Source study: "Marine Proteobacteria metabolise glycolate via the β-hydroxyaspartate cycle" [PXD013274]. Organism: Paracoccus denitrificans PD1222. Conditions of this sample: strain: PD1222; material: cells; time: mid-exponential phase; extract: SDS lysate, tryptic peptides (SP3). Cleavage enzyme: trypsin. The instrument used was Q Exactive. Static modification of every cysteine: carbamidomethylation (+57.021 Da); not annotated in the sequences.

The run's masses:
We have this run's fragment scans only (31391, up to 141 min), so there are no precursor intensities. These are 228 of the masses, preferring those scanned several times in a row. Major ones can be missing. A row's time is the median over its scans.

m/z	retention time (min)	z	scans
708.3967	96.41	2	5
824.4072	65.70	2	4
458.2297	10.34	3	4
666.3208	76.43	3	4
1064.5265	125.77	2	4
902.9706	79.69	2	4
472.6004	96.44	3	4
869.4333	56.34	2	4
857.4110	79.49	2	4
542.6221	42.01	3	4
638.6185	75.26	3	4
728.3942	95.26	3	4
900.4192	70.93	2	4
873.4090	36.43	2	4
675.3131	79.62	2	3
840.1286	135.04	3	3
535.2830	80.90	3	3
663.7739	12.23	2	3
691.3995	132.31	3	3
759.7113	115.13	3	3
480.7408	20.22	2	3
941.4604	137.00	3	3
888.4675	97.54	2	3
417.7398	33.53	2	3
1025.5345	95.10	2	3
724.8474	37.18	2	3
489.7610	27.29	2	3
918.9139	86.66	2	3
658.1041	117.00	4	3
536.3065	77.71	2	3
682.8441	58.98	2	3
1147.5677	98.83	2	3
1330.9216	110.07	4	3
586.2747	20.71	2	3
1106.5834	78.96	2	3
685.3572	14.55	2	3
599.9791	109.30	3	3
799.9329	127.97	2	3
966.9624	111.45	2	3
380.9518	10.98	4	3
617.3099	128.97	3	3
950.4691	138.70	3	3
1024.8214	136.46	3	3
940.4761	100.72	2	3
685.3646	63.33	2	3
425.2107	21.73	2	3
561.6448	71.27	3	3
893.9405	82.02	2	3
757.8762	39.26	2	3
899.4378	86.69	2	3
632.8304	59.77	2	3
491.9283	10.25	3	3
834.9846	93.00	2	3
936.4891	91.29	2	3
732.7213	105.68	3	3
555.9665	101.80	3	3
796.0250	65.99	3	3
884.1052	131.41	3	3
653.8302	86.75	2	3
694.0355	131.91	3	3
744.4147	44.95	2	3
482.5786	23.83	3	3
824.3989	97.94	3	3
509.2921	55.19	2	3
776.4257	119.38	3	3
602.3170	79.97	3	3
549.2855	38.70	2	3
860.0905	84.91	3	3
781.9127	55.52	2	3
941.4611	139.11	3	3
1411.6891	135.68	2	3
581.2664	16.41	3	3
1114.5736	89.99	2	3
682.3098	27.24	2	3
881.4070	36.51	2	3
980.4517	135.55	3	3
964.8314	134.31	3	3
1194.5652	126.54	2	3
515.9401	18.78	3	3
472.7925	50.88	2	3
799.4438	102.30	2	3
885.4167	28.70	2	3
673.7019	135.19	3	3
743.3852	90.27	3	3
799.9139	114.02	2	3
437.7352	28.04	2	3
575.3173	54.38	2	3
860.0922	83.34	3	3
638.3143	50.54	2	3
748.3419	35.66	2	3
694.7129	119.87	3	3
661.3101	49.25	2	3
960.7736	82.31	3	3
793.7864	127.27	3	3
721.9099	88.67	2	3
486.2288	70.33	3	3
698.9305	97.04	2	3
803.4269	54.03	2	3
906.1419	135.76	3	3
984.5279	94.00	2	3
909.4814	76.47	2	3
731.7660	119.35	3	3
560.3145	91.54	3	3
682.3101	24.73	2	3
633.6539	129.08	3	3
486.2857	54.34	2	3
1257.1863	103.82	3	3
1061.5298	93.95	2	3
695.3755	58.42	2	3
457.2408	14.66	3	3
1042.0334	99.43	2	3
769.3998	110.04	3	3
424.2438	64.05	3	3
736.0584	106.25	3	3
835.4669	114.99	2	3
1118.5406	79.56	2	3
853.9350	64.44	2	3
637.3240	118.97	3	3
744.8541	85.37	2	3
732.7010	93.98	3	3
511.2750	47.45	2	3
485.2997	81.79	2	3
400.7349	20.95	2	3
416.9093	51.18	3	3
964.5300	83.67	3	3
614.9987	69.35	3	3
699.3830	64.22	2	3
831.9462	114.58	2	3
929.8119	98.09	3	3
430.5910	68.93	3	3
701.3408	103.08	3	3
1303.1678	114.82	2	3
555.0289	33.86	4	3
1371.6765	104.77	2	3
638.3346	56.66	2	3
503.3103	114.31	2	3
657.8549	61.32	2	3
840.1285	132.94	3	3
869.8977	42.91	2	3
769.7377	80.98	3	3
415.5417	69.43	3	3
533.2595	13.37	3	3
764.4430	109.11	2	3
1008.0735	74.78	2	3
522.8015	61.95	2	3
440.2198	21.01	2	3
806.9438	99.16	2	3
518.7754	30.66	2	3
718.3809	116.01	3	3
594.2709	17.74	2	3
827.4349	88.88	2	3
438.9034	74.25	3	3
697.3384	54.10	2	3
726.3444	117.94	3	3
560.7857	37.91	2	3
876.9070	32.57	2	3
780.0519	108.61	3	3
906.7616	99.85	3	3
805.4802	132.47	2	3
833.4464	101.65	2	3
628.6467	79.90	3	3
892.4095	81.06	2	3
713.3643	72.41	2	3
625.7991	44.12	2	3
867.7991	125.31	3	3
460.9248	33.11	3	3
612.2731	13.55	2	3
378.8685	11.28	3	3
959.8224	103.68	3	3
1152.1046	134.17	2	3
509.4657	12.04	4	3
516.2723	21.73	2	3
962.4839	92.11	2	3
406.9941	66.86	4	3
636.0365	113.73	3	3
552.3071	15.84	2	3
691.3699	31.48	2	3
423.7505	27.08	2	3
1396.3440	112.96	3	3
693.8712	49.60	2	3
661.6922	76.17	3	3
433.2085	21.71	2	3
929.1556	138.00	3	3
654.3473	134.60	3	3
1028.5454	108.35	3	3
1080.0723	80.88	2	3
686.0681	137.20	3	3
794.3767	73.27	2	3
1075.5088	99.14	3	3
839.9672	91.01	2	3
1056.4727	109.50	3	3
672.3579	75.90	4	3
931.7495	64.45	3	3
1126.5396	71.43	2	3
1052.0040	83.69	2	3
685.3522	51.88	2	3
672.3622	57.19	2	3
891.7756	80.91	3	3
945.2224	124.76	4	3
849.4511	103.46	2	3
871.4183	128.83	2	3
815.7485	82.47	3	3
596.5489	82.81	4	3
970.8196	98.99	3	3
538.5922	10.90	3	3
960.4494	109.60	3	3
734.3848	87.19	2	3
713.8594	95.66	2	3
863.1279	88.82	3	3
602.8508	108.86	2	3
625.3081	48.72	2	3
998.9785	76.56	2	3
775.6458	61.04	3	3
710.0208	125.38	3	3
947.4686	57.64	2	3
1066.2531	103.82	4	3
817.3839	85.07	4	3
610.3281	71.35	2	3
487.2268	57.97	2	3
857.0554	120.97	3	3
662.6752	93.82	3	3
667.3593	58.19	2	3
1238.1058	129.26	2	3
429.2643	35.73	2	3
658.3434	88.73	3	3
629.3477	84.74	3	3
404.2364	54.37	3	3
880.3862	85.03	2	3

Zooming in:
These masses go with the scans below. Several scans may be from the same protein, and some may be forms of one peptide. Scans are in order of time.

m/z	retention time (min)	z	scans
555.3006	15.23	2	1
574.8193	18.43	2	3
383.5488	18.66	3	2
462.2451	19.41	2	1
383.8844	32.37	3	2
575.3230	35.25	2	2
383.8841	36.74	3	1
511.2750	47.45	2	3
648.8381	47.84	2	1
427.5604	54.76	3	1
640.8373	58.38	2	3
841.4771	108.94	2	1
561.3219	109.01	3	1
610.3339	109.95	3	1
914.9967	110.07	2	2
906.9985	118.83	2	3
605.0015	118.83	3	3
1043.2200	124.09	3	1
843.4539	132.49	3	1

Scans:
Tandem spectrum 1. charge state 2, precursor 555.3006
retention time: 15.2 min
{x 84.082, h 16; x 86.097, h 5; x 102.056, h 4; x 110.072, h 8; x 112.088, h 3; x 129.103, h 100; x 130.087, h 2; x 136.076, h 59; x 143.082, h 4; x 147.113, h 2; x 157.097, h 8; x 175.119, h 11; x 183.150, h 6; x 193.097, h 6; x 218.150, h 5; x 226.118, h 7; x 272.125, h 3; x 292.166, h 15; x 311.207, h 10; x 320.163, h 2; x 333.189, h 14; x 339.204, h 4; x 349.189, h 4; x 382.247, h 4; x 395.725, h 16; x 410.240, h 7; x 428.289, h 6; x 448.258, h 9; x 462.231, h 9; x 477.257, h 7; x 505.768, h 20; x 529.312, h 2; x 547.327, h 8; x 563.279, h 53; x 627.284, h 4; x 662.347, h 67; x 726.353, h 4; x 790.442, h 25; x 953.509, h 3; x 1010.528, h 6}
Rank 1: VGYKVTEGTR, high
Fragment assignments:
m/z 175.119: y1+ +R
m/z 333.189: y3+ +GT
m/z 462.231: y4+ +E
m/z 563.279: y5+ +T
m/z 662.347: y6+ +V
m/z 790.442: y7+ +K
m/z 395.725: y7++
m/z 953.509: y8+ +Y
m/z 477.257: y8++
m/z 1010.528: y9+ +G
m/z 505.768: y9++
m/z 157.097: b2+ +VG
m/z 320.163: b3+ +Y
m/z 448.258: b4+ +K
m/z 547.327: b5+ +V
m/z 529.312: b5-H2O+
m/z 129.103: a2+
m/z 292.166: a3+
m/z 349.189: internal-GYK
m/z 84.082: imm K-NH3
m/z 102.056: imm E
m/z 112.088: imm R-NH3
m/z 136.076: imm Y

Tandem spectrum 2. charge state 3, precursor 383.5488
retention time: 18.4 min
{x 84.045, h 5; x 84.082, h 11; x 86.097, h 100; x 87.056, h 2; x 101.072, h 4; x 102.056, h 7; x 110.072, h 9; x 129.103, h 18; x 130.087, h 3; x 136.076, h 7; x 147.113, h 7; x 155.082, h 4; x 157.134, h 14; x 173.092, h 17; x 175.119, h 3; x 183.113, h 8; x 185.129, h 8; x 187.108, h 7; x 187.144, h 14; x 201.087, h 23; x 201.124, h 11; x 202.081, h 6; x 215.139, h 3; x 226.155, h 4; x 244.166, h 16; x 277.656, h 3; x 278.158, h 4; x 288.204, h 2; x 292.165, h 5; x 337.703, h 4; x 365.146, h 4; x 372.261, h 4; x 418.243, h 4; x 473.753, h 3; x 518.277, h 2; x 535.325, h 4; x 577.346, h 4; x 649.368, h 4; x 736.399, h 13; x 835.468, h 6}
Rank 1: IAEVSNYKPK, high
Fragment assignments:
m/z 147.113: y1+ +K
m/z 244.166: y2+ +P
m/z 372.261: y3+ +K
m/z 535.325: y4+ +Y
m/z 649.368: y5+ +N
m/z 736.399: y6+ +S
m/z 835.468: y7+ +V
m/z 518.277: y9++ +AE
m/z 185.129: b2+ +IA
m/z 129.103: y1-H2O+
m/z 130.087: y1-NH3+
m/z 226.155: y2-H2O+
m/z 473.753: y8-H2O++
m/z 157.134: a2+
m/z 173.092: internal-AE-CO
m/z 187.108: internal-VS
m/z 201.087: internal-AE
m/z 202.081: internal-SN
m/z 292.165: internal-YK
m/z 365.146: internal-SNY
m/z 84.045: imm E-H2O
m/z 84.082: imm K-NH3
m/z 86.097: imm L/I
m/z 87.056: imm N
m/z 102.056: imm E
m/z 136.076: imm Y

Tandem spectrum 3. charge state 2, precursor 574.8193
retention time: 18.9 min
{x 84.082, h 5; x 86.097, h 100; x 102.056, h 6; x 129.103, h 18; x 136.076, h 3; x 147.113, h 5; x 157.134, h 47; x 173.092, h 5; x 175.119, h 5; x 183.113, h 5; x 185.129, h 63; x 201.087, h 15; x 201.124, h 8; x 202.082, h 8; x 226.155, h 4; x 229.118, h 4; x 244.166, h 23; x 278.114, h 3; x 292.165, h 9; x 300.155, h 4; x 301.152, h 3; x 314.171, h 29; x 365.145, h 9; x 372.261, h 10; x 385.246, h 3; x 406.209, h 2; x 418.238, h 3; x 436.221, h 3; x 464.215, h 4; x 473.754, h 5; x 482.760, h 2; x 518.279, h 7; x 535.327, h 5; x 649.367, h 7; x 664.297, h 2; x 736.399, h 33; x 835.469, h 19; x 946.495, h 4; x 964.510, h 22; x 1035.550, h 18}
The same neutral mass as scan 2, in a different charge state. Recurring here: that scan's y1+, y2+, y3+, y4+, y5+, y6+, y7+ and y9++.
Rank 1: IAEVSNYKPK, high
Fragment assignments:
m/z 147.113: y1+ +K
m/z 244.166: y2+ +P
m/z 372.261: y3+ +K
m/z 535.327: y4+ +Y
m/z 649.367: y5+ +N
m/z 736.399: y6+ +S
m/z 835.469: y7+ +V
m/z 418.238: y7++
m/z 964.510: y8+ +E
m/z 482.760: y8++
m/z 1035.550: y9+ +A
m/z 518.279: y9++
m/z 185.129: b2+ +IA
m/z 314.171: b3+ +E
m/z 129.103: y1-H2O+
m/z 226.155: y2-H2O+
m/z 946.495: y8-H2O+
m/z 473.754: y8-H2O++
m/z 157.134: a2+
m/z 173.092: internal-AE-CO
m/z 201.087: internal-AE
m/z 201.124: internal-EV-CO
m/z 202.082: internal-SN
m/z 229.118: internal-EV
m/z 278.114: internal-NY
m/z 292.165: internal-YK
m/z 300.155: internal-AEV
m/z 301.152: internal-VSN
m/z 365.145: internal-SNY
m/z 406.209: internal-NYK
m/z 464.215: internal-VSNY
m/z 84.082: imm K-NH3
m/z 86.097: imm L/I
m/z 102.056: imm E
m/z 136.076: imm Y

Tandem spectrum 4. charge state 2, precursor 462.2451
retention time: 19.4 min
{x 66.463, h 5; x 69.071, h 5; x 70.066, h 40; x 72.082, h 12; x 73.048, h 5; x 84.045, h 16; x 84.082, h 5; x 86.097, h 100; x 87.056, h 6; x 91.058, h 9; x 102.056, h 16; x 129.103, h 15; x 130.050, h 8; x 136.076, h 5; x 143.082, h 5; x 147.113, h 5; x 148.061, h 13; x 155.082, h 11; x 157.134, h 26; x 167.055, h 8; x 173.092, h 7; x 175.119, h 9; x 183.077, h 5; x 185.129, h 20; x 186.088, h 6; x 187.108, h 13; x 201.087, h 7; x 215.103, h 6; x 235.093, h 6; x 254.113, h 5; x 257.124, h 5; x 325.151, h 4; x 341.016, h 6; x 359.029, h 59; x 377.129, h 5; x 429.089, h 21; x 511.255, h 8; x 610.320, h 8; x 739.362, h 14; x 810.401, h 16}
Against scan 3, the neutral mass is about 225.15 Da lighter. Recurring here: scan 3's b2+ and y1+. Moved by the same mass: scan 3's y6+ to 511.255 (y4+ here), y7+ to 610.320 (y5+ here), y8+ to 739.362 (y6+ here), y9+ to 810.401 (y7+ here).
Rank 1: IAEVSNYK, high
Fragment assignments:
m/z 147.113: y1+ +K
m/z 511.255: y4+ +SNY
m/z 610.320: y5+ +V
m/z 739.362: y6+ +E
m/z 810.401: y7+ +A
m/z 185.129: b2+ +IA
m/z 129.103: y1-H2O+
m/z 157.134: a2+
m/z 72.082: imm V
m/z 84.045: imm E-H2O
m/z 84.082: imm K-NH3
m/z 86.097: imm L/I
m/z 87.056: imm N
m/z 102.056: imm E
m/z 136.076: imm Y

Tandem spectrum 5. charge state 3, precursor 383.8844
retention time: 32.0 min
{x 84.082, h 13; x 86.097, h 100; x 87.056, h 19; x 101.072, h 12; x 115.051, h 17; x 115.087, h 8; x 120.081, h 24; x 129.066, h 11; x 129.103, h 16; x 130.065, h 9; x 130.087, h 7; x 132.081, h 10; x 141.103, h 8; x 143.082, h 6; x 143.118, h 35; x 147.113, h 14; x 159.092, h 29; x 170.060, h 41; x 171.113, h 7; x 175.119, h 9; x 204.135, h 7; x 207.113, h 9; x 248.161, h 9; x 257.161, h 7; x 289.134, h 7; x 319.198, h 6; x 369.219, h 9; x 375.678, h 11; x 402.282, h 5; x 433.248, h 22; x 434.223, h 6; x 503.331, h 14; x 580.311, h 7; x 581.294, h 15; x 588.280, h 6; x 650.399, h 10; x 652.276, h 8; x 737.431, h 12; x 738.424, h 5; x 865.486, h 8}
Rank 1: GGGIGASFTVRK, high
Fragment assignments:
m/z 147.113: y1+ +K
m/z 402.282: y3+ +VR
m/z 503.331: y4+ +T
m/z 650.399: y5+ +F
m/z 737.431: y6+ +S
m/z 369.219: y6++
m/z 865.486: y8+ +GA
m/z 433.248: y8++
m/z 115.051: b2+ +GG
m/z 129.103: y1-H2O+
m/z 130.087: y1-NH3+
m/z 87.056: a2+
m/z 101.072: internal-GA-CO
m/z 129.066: internal-GA
m/z 143.118: internal-GI-CO
m/z 171.113: internal-GI
m/z 84.082: imm K-NH3
m/z 86.097: imm L/I
m/z 120.081: imm F

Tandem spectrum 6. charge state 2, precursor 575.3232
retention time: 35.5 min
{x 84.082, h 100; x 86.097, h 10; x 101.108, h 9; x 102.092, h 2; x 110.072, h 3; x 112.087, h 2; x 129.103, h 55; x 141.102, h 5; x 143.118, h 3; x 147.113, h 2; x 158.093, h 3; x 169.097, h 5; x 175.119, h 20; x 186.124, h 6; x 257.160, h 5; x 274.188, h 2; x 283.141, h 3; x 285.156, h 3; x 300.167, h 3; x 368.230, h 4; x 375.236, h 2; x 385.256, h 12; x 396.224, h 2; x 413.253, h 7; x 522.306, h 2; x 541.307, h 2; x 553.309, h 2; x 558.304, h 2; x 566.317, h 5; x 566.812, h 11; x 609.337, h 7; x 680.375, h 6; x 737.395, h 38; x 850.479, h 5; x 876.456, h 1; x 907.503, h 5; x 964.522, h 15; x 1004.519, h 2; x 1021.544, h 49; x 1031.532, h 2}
Rank 1: KGGGIGASFTVR, high
Fragment assignments:
m/z 175.119: y1+ +R
m/z 274.188: y2+ +V
m/z 375.236: y3+ +T
m/z 522.306: y4+ +F
m/z 609.337: y5+ +S
m/z 680.375: y6+ +A
m/z 737.395: y7+ +G
m/z 850.479: y8+ +I
m/z 907.503: y9+ +G
m/z 964.522: y10+ +G
m/z 1021.544: y11+ +G
m/z 186.124: b2+ +KG
m/z 300.167: b4+ +GG
m/z 413.253: b5+ +I
m/z 541.307: b7+ +GA
m/z 876.456: b10+ +SFT
m/z 158.093: y1-NH3+
m/z 257.160: y2-NH3+
m/z 1004.519: y11-NH3+
m/z 169.097: b2-NH3+
m/z 283.141: b4-NH3+
m/z 396.224: b5-NH3+
m/z 101.108: a1+
m/z 385.256: a5+
m/z 566.317: precursor-H2O++
m/z 566.812: precursor-NH3++
m/z 285.156: internal-GGGI
m/z 84.082: imm K-NH3
m/z 86.097: imm L/I
m/z 112.087: imm R-NH3

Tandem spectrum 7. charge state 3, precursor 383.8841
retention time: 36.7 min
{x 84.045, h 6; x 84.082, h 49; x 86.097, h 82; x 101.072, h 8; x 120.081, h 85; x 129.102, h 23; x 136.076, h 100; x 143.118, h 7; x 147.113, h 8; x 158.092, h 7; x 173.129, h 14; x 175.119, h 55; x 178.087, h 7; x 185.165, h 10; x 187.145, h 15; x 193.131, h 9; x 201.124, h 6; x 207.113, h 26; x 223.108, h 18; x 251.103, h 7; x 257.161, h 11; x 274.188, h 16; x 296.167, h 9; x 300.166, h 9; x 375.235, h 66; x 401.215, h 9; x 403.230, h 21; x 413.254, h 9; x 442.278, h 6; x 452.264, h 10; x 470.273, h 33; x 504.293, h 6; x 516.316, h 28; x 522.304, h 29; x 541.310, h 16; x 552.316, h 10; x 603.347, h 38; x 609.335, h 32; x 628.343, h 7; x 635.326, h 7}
Same neutral mass as scan 6, at another charge. Recurring here: that scan's b4+, b5+, b7+, y1+, y2+, y3+, y4+ and y5+.
Rank 1: KGGGIGASFTVR, high
Fragment assignments:
m/z 175.119: y1+ +R
m/z 274.188: y2+ +V
m/z 375.235: y3+ +T
m/z 522.304: y4+ +F
m/z 609.335: y5+ +S
m/z 300.166: b4+
m/z 413.254: b5+ +I
m/z 470.273: b6+ +G
m/z 541.310: b7+ +A
m/z 628.343: b8+ +S
m/z 158.092: y1-NH3+
m/z 257.161: y2-NH3+
m/z 504.293: y4-H2O+
m/z 296.167: y5-H2O++
m/z 452.264: b6-H2O+
m/z 442.278: a6+
m/z 173.129: internal-TV-CO
m/z 201.124: internal-TV
m/z 84.082: imm K-NH3
m/z 86.097: imm L/I
m/z 120.081: imm F

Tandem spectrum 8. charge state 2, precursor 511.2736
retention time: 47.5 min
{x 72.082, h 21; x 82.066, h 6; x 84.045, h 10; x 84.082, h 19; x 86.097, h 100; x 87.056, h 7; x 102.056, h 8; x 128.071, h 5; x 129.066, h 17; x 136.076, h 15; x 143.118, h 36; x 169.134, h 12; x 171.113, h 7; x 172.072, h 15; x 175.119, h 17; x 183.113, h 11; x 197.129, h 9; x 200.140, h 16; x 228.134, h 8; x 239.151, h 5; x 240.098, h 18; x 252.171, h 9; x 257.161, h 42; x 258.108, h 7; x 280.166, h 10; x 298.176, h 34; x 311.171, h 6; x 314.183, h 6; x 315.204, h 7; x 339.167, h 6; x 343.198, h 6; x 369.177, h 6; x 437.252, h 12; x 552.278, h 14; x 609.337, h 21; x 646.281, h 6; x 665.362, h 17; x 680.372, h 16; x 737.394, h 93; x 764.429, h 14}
Compared with scan 7, the neutral mass is about 128.10 Da lighter. Recurring here: that scan's y1+ and y5+. Shifted by that mass: that scan's b4+ to 172.072 (b3+ here).
Rank 1: GGGIGASFTVR, fairly high
Fragment assignments:
m/z 175.119: y1+ +R
m/z 609.337: y5+
m/z 680.372: y6+ +A
m/z 737.394: y7+ +G
m/z 172.072: b3+ +GGG
m/z 257.161: y2-NH3+
m/z 87.056: a2+
m/z 129.066: internal-GA
m/z 143.118: internal-GI-CO
m/z 171.113: internal-GI
m/z 228.134: internal-GGI
m/z 72.082: imm V
m/z 86.097: imm L/I

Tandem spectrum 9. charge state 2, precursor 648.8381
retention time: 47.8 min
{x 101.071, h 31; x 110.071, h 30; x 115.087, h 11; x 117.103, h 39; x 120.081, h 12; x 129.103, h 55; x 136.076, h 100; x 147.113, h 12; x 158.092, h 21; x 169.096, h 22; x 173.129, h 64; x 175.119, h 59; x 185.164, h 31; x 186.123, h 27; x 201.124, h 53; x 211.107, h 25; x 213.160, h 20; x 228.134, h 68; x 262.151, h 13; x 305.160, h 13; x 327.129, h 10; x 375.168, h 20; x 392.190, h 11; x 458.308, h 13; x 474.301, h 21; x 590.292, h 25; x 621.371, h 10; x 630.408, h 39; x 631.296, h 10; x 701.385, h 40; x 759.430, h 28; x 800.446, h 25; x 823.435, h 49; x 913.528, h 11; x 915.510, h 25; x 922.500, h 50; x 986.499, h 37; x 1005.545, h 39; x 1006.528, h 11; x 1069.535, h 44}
Rank 1: VQM[+15.9949]YEGVVISR, fairly high
Fragment assignments:
m/z 175.119: y1+ +R
m/z 262.151: y2+ +S
m/z 474.301: y4+ +VI
m/z 759.430: y7+ +EGV
m/z 922.500: y8+ +Y
m/z 1069.535: y9+ +M[+15.9949]
m/z 228.134: b2+ +VQ
m/z 375.168: b3+ +M[+15.9949]
m/z 158.092: y1-NH3+
m/z 590.292: y10-H2O++
m/z 211.107: b2-NH3+
m/z 101.071: imm Q
m/z 136.076: imm Y

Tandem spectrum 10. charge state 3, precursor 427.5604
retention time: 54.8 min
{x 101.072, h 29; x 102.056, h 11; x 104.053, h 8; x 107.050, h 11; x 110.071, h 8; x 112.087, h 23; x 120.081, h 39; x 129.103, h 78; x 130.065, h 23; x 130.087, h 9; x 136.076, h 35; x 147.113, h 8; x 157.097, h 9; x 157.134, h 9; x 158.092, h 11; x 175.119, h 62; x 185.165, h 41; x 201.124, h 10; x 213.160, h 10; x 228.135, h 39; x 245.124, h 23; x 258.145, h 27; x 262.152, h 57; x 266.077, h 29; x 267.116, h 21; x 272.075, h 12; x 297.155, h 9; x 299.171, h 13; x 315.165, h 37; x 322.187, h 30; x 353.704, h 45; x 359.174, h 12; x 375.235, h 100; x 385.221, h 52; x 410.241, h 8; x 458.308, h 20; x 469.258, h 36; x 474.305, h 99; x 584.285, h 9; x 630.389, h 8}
Compared with scan 9, this peptide measures about 16.00 Da lighter. Shared peaks include scan 9's b2+, y1+, y2+ and y4+. Moved by the same mass: scan 9's b3+ to 359.174.
Rank 1: VQMYEGVVISR, high
Fragment assignments:
m/z 175.119: y1+ +R
m/z 262.152: y2+ +S
m/z 375.235: y3+ +I
m/z 474.305: y4+ +V
m/z 630.389: y6+ +GV
m/z 228.135: b2+ +VQ
m/z 359.174: b3+ +M
m/z 158.092: y1-NH3+
m/z 245.124: y2-NH3+
m/z 129.103: internal-GV-CO
m/z 157.097: internal-GV
m/z 185.165: internal-VI-CO
m/z 201.124: internal-IS
m/z 213.160: internal-VI
m/z 101.072: imm Q
m/z 102.056: imm E
m/z 104.053: imm M
m/z 112.087: imm R-NH3
m/z 136.076: imm Y

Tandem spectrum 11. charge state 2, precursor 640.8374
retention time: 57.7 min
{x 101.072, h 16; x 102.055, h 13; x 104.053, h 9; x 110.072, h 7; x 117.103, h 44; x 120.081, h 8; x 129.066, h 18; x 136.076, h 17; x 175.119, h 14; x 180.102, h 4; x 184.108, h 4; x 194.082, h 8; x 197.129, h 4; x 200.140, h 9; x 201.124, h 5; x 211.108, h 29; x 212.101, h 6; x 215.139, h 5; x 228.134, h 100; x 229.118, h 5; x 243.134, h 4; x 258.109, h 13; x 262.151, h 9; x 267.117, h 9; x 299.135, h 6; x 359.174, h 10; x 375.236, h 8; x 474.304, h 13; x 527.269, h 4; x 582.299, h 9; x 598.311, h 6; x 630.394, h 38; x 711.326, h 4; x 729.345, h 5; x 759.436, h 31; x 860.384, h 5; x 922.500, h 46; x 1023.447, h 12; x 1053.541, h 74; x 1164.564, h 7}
Same neutral mass as scan 10, at another charge, but 3 min later. The peaks in common include that scan's b2+, b3+, y1+, y2+, y3+, y4+ and y6+.
Rank 1: VQMYEGVVISR, high
Fragment assignments:
m/z 175.119: y1+ +R
m/z 262.151: y2+ +S
m/z 375.236: y3+ +I
m/z 474.304: y4+ +V
m/z 630.394: y6+ +GV
m/z 759.436: y7+ +E
m/z 922.500: y8+ +Y
m/z 1053.541: y9+ +M
m/z 527.269: y9++
m/z 228.134: b2+ +VQ
m/z 359.174: b3+ +M
m/z 1164.564: y10-NH3+
m/z 582.299: y10-H2O++
m/z 211.108: b2-NH3+
m/z 200.140: a2+
m/z 201.124: internal-IS
m/z 101.072: imm Q
m/z 102.055: imm E
m/z 104.053: imm M
m/z 136.076: imm Y
Apparently also in the isolation window: GAELEPNSVYMMAHSGAR (3+), giving b2+ 129.066, b3+ 258.109, y7+ 729.345, y8+ 860.384, y9+ 1023.447

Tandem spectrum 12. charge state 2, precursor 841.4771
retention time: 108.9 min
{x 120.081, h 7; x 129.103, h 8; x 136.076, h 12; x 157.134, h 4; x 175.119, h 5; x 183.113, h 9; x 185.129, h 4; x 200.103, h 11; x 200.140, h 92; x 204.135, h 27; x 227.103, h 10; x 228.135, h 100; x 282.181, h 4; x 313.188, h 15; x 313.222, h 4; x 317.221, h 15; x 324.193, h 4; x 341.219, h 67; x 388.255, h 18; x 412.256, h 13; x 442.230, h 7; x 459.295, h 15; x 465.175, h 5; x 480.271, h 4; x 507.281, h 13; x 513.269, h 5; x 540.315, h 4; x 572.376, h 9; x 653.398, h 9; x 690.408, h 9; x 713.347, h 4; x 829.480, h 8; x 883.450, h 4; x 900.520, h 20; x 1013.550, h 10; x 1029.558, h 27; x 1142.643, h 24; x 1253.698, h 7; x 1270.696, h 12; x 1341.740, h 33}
Rank 1: NLIAQLEAEQIAALGK, high
Fragment assignments:
m/z 204.135: y2+ +GK
m/z 317.221: y3+ +L
m/z 388.255: y4+ +A
m/z 459.295: y5+ +A
m/z 572.376: y6+ +I
m/z 829.480: y8+ +EQ
m/z 900.520: y9+ +A
m/z 1029.558: y10+ +E
m/z 1142.643: y11+ +L
m/z 1270.696: y12+ +Q
m/z 1341.740: y13+ +A
m/z 228.135: b2+ +NL
m/z 341.219: b3+ +I
m/z 412.256: b4+ +A
m/z 540.315: b5+ +Q
m/z 653.398: b6+ +L
m/z 129.103: y1-H2O+
m/z 324.193: b3-NH3+
m/z 200.140: a2+
m/z 313.222: a3+
m/z 157.134: internal-IA-CO
m/z 185.129: internal-IA
m/z 200.103: internal-AQ
m/z 313.188: internal-IAQ
m/z 442.230: internal-AQLE
Apparently also in the isolation window: YWDLYEGIPELEPPEPIPHAR (3+), giving y1+ 175.119, b3+ 465.175, y4+ 480.271, y6+ 690.408, y9+ 1013.550

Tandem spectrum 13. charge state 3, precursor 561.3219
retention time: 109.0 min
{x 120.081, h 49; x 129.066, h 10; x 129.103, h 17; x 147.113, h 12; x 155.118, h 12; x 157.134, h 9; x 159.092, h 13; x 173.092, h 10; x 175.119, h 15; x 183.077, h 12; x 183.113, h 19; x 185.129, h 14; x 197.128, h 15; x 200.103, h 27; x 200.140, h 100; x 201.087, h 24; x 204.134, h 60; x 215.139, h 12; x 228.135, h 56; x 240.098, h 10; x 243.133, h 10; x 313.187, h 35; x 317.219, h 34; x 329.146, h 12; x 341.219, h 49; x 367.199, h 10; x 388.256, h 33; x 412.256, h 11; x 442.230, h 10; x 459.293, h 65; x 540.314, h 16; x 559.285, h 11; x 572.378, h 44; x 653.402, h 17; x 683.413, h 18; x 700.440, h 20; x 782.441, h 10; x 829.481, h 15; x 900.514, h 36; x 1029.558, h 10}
The same neutral mass as scan 12, at another charge and at about the same time. Recurring here: scan 12's y2+, y3+, y4+, y5+, y6+, y8+, y9+ and y10+.
Rank 1: NLIAQLEAEQIAALGK, high
Fragment assignments:
m/z 147.113: y1+ +K
m/z 204.134: y2+ +G
m/z 317.219: y3+ +L
m/z 388.256: y4+ +A
m/z 459.293: y5+ +A
m/z 572.378: y6+ +I
m/z 700.440: y7+ +Q
m/z 829.481: y8+ +E
m/z 900.514: y9+ +A
m/z 1029.558: y10+ +E
m/z 228.135: b2+ +NL
m/z 341.219: b3+ +I
m/z 412.256: b4+ +A
m/z 540.314: b5+ +Q
m/z 653.402: b6+ +L
m/z 782.441: b7+ +E
m/z 129.103: y1-H2O+
m/z 683.413: y7-NH3+
m/z 200.140: a2+
m/z 157.134: internal-IA-CO
m/z 173.092: internal-EA-CO
m/z 183.077: internal-EA-H2O
m/z 185.129: internal-IA
m/z 200.103: internal-AQ
m/z 201.087: internal-EA
m/z 215.139: internal-LE-CO
m/z 243.133: internal-LE
m/z 313.187: internal-IAQ
m/z 329.146: internal-AEQ
m/z 442.230: internal-AQLE

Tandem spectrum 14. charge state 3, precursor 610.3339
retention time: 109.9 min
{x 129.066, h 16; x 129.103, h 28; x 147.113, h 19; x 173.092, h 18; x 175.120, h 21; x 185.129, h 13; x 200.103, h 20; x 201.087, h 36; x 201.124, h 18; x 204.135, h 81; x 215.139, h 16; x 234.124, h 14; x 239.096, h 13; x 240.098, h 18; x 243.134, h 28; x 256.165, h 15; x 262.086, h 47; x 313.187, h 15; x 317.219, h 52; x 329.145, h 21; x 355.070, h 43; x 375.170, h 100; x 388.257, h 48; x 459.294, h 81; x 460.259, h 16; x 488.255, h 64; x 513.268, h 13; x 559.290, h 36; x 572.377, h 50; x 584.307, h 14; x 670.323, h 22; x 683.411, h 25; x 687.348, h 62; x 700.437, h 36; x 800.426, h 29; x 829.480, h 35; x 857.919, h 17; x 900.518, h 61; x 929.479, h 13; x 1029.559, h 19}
Relative to scan 13, the neutral mass is about 147.04 Da heavier. Shared peaks include scan 13's y3+, y4+, y5+, y6+, y7+, y8+, y9+ and y10+. Shifted by that mass: scan 13's b2+ to 375.170 (b3+ here), b3+ to 488.255 (b4+ here), b4+ to 559.290 (b5+ here), b5+ to 687.348 (b6+ here), b7+ to 929.479 (b8+ here).
Rank 1: M[+15.9949]NLIAQLEAEQIAALGK, high
Fragment assignments:
m/z 147.113: y1+ +K
m/z 204.135: y2+ +G
m/z 317.219: y3+ +L
m/z 388.257: y4+ +A
m/z 459.294: y5+ +A
m/z 572.377: y6+ +I
m/z 700.437: y7+ +Q
m/z 829.480: y8+ +E
m/z 900.518: y9+ +A
m/z 1029.559: y10+ +E
m/z 262.086: b2+ +M[+15.9949]N
m/z 375.170: b3+ +L
m/z 488.255: b4+ +I
m/z 559.290: b5+ +A
m/z 687.348: b6+ +Q
m/z 929.479: b8+ +LE
m/z 129.103: y1-H2O+
m/z 683.411: y7-NH3+
m/z 670.323: b6-NH3+
m/z 460.259: a4+
m/z 173.092: internal-EA-CO
m/z 185.129: internal-IA
m/z 200.103: internal-AQ
m/z 201.087: internal-EA
m/z 215.139: internal-LE-CO
m/z 243.134: internal-LE
m/z 256.165: internal-IAA
m/z 313.187: internal-IAQ
m/z 329.145: internal-AEQ

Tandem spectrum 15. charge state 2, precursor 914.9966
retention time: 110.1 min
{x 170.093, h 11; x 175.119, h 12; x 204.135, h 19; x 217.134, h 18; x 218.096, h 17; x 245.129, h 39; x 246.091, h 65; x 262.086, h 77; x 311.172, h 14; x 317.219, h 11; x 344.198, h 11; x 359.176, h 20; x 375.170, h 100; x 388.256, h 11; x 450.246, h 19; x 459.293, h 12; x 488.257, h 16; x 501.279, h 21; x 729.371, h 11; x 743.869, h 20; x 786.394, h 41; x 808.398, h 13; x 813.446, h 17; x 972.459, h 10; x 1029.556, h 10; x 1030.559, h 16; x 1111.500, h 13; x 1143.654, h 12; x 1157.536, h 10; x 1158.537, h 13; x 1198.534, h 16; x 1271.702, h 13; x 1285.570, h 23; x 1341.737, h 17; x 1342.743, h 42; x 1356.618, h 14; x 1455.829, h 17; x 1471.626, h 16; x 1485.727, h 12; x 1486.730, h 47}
Same neutral mass as scan 14, in a different charge state and at about the same time. The peaks in common include that scan's b2+, b3+, b4+, y2+, y3+, y4+, y5+ and y10+.
Rank 1: M[+15.9949]NLIAQLEAEQIAALGK, high
Fragment assignments:
m/z 204.135: y2+ +GK
m/z 317.219: y3+ +L
m/z 388.256: y4+ +A
m/z 459.293: y5+ +A
m/z 1029.556: y10+
m/z 1341.737: y13+ +AQL
m/z 262.086: b2+ +M[+15.9949]N
m/z 375.170: b3+ +L
m/z 488.257: b4+ +I
m/z 311.172: b3-CH4SO+
Apparently also in the isolation window: NMITGAAQMDGAILVVNAADGPMPQTR (3+), giving y1+ 175.119, b2+ 246.091, b3+ 359.176, y4+ 501.279, y6+ 729.371, y7+ 786.394, y9+ 972.459, y11+ 1157.536

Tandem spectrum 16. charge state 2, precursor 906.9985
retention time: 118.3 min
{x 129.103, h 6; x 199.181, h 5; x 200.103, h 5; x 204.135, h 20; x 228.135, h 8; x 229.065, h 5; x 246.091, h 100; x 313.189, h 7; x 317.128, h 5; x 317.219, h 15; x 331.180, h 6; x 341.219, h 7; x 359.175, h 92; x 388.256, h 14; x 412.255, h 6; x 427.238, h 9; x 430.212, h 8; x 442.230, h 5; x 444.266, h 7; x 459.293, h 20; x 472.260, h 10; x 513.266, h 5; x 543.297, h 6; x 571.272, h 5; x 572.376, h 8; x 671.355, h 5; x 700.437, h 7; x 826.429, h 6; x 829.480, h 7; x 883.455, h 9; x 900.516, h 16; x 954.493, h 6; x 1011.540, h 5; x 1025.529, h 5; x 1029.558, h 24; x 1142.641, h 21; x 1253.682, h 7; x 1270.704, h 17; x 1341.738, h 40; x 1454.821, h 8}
Compared with scan 15, the neutral mass is about 16.00 Da lighter. Recurring here: that scan's y2+, y3+, y4+, y5+, y10+ and y13+. Shifted by that mass: that scan's b2+ to 246.091, b3+ to 359.175, b4+ to 472.260.
Rank 1: MNLIAQLEAEQIAALGK, high
Fragment assignments:
m/z 204.135: y2+ +GK
m/z 317.219: y3+ +L
m/z 388.256: y4+ +A
m/z 459.293: y5+ +A
m/z 572.376: y6+ +I
m/z 700.437: y7+ +Q
m/z 829.480: y8+ +E
m/z 900.516: y9+ +A
m/z 1029.558: y10+ +E
m/z 1142.641: y11+ +L
m/z 1270.704: y12+ +Q
m/z 1341.738: y13+ +A
m/z 1454.821: y14+ +I
m/z 246.091: b2+ +MN
m/z 359.175: b3+ +L
m/z 472.260: b4+ +I
m/z 543.297: b5+ +A
m/z 671.355: b6+ +Q
m/z 129.103: y1-H2O+
m/z 1011.540: y10-H2O+
m/z 1253.682: y12-NH3+
m/z 229.065: b2-NH3+
m/z 331.180: a3+
m/z 444.266: a4+
m/z 200.103: internal-AQ
m/z 228.135: internal-NL
m/z 313.189: internal-IAQ
m/z 341.219: internal-NLI
m/z 412.255: internal-NLIA
m/z 442.230: internal-AQLE

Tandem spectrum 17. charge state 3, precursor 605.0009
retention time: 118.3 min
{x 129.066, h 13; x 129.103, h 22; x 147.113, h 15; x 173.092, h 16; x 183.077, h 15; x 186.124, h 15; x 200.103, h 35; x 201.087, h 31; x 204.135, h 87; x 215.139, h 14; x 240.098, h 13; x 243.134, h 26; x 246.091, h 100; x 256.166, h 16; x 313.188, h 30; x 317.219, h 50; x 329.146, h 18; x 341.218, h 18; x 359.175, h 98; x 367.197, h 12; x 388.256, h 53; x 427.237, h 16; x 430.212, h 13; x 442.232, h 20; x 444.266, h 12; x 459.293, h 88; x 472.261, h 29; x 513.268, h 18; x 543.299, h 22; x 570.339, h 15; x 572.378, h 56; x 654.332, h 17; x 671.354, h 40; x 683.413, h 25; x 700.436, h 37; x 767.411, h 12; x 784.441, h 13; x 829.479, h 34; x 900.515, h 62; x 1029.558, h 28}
The same neutral mass as scan 16, in a different charge state and at about the same time. Shared peaks include that scan's y3+, y4+, y5+, y6+, y7+, y8+, y9+ and y10+.
Rank 1: MNLIAQLEAEQIAALGK, high
Fragment assignments:
m/z 147.113: y1+ +K
m/z 204.135: y2+ +G
m/z 317.219: y3+ +L
m/z 388.256: y4+ +A
m/z 459.293: y5+ +A
m/z 572.378: y6+ +I
m/z 700.436: y7+ +Q
m/z 829.479: y8+ +E
m/z 900.515: y9+ +A
m/z 1029.558: y10+ +E
m/z 246.091: b2+ +MN
m/z 359.175: b3+ +L
m/z 472.261: b4+ +I
m/z 543.299: b5+ +A
m/z 671.354: b6+ +Q
m/z 784.441: b7+ +L
m/z 129.103: y1-H2O+
m/z 186.124: y2-H2O+
m/z 683.413: y7-NH3+
m/z 654.332: b6-NH3+
m/z 767.411: b7-NH3+
m/z 444.266: a4+
m/z 173.092: internal-EA-CO
m/z 183.077: internal-EA-H2O
m/z 200.103: internal-AQ
m/z 201.087: internal-EA
m/z 215.139: internal-LE-CO
m/z 243.134: internal-LE
m/z 256.166: internal-IAA
m/z 313.188: internal-IAQ
m/z 329.146: internal-AEQ
m/z 341.218: internal-NLI
m/z 442.232: internal-AQLE

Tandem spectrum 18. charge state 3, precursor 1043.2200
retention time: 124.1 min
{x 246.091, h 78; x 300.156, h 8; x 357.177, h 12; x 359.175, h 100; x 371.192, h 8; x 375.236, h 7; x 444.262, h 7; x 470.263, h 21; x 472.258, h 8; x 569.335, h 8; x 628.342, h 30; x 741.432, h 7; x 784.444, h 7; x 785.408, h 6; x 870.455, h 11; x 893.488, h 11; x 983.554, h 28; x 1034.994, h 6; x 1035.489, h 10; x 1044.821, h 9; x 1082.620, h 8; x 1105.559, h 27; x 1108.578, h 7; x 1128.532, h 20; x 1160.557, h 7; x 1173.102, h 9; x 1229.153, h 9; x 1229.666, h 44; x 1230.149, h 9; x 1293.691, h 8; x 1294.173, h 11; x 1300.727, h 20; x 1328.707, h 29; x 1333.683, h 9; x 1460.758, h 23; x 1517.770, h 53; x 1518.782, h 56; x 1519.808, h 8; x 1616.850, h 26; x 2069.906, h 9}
Compared with scan 16, this peptide measures about 1314.66 Da heavier. Recurring here: scan 16's b2+, b3+ and b4+. Moved by the same mass: scan 16's y2+ to 1518.782 (y14+ here).
Rank 1: MNLIAQLEAEQIAALGKDIPDFKAGDTVR, fairly high
Fragment assignments:
m/z 375.236: y3+ +TVR
m/z 893.488: y8+
m/z 1105.559: y10+ +PD
m/z 1333.683: y12+ +DI
m/z 1518.782: y14+ +GK
m/z 1229.153: y23++
m/z 1328.707: y25++ +AQ
m/z 246.091: b2+ +MN
m/z 359.175: b3+ +L
m/z 472.258: b4+ +I
m/z 784.444: b7+ +AQL
m/z 444.262: a4+
Apparently also in the isolation window: LGAEVVGCAFVIELPELGGR (2+), giving b4+ 371.192, b5+ 470.263, b6+ 569.335, y6+ 628.342, y9+ 983.554, y10+ 1082.620, y12+ 1300.727, y13+ 1460.758, y15+ 1616.850

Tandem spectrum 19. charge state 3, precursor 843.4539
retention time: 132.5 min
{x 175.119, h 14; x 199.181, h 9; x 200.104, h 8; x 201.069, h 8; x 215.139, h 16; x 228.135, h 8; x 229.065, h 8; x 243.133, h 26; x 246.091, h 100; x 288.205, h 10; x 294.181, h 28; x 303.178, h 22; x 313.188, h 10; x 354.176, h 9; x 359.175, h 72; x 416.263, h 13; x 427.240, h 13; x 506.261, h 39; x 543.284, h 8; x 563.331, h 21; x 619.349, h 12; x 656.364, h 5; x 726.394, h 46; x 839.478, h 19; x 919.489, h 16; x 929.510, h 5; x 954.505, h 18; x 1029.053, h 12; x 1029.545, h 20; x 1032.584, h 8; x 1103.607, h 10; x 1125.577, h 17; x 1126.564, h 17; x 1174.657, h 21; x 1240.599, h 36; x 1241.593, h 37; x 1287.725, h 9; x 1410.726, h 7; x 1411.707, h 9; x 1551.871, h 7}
Against scan 18, the neutral mass is about 599.30 Da lighter. Shared peaks include that scan's b2+ and b3+. Moved by the same mass, divided by the ion's charge: that scan's y10+ to 506.261 (y4+ here), y14+ to 919.489 (y8+ here), y23++ to 929.510 (y17++ here), y25++ to 1029.053 (y19++ here).
Rank 1: MNLIAQLEAEQIAALGKDIPDFK, high
Fragment assignments:
m/z 294.181: y2+ +FK
m/z 506.261: y4+ +PD
m/z 619.349: y5+ +I
m/z 919.489: y8+ +GKD
m/z 1032.584: y9+ +L
m/z 1103.607: y10+ +A
m/z 1174.657: y11+ +A
m/z 1287.725: y12+ +I
m/z 929.510: y17++
m/z 1029.053: y19++ +AQ
m/z 246.091: b2+ +MN
m/z 359.175: b3+ +L
m/z 229.065: b2-NH3+
m/z 200.104: internal-AQ
m/z 215.139: internal-LE-CO
m/z 228.135: internal-NL
m/z 243.133: internal-LE
m/z 313.188: internal-IAQ

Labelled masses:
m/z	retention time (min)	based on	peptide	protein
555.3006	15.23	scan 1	VGYKVTEGTR	rplS
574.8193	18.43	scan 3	IAEVSNYKPK	rplS
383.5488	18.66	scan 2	IAEVSNYKPK	rplS
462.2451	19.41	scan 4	IAEVSNYK	rplS
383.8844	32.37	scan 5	GGGIGASFTVRK	rplS
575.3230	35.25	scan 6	KGGGIGASFTVR	rplS
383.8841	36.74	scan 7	KGGGIGASFTVR	rplS
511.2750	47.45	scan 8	GGGIGASFTVR	rplS
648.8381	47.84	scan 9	VQM[+15.9949]YEGVVISR	rplS
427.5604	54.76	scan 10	VQMYEGVVISR	rplS
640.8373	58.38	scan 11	VQMYEGVVISR	rplS
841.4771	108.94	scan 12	NLIAQLEAEQIAALGK	rplS
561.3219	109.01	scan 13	NLIAQLEAEQIAALGK	rplS
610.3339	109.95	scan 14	M[+15.9949]NLIAQLEAEQIAALGK	rplS
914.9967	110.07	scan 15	M[+15.9949]NLIAQLEAEQIAALGK	rplS
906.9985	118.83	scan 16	MNLIAQLEAEQIAALGK	rplS
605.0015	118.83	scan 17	MNLIAQLEAEQIAALGK	rplS
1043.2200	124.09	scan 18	MNLIAQLEAEQIAALGKDIPDFKAGDTVR	rplS
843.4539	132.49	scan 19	MNLIAQLEAEQIAALGKDIPDFK	rplS

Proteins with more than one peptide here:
- Scans 1, 2, 3, 4, 5, 6, 7, 8, 9, 10, 11, 12, 13, 14, 15, 16, 17, 18 and 19: 11 peptides of Large ribosomal subunit protein bL19 (rplS, A1B8V6). These scans cover residues 1-39, 42-65 and 112-121 of its 126 residues.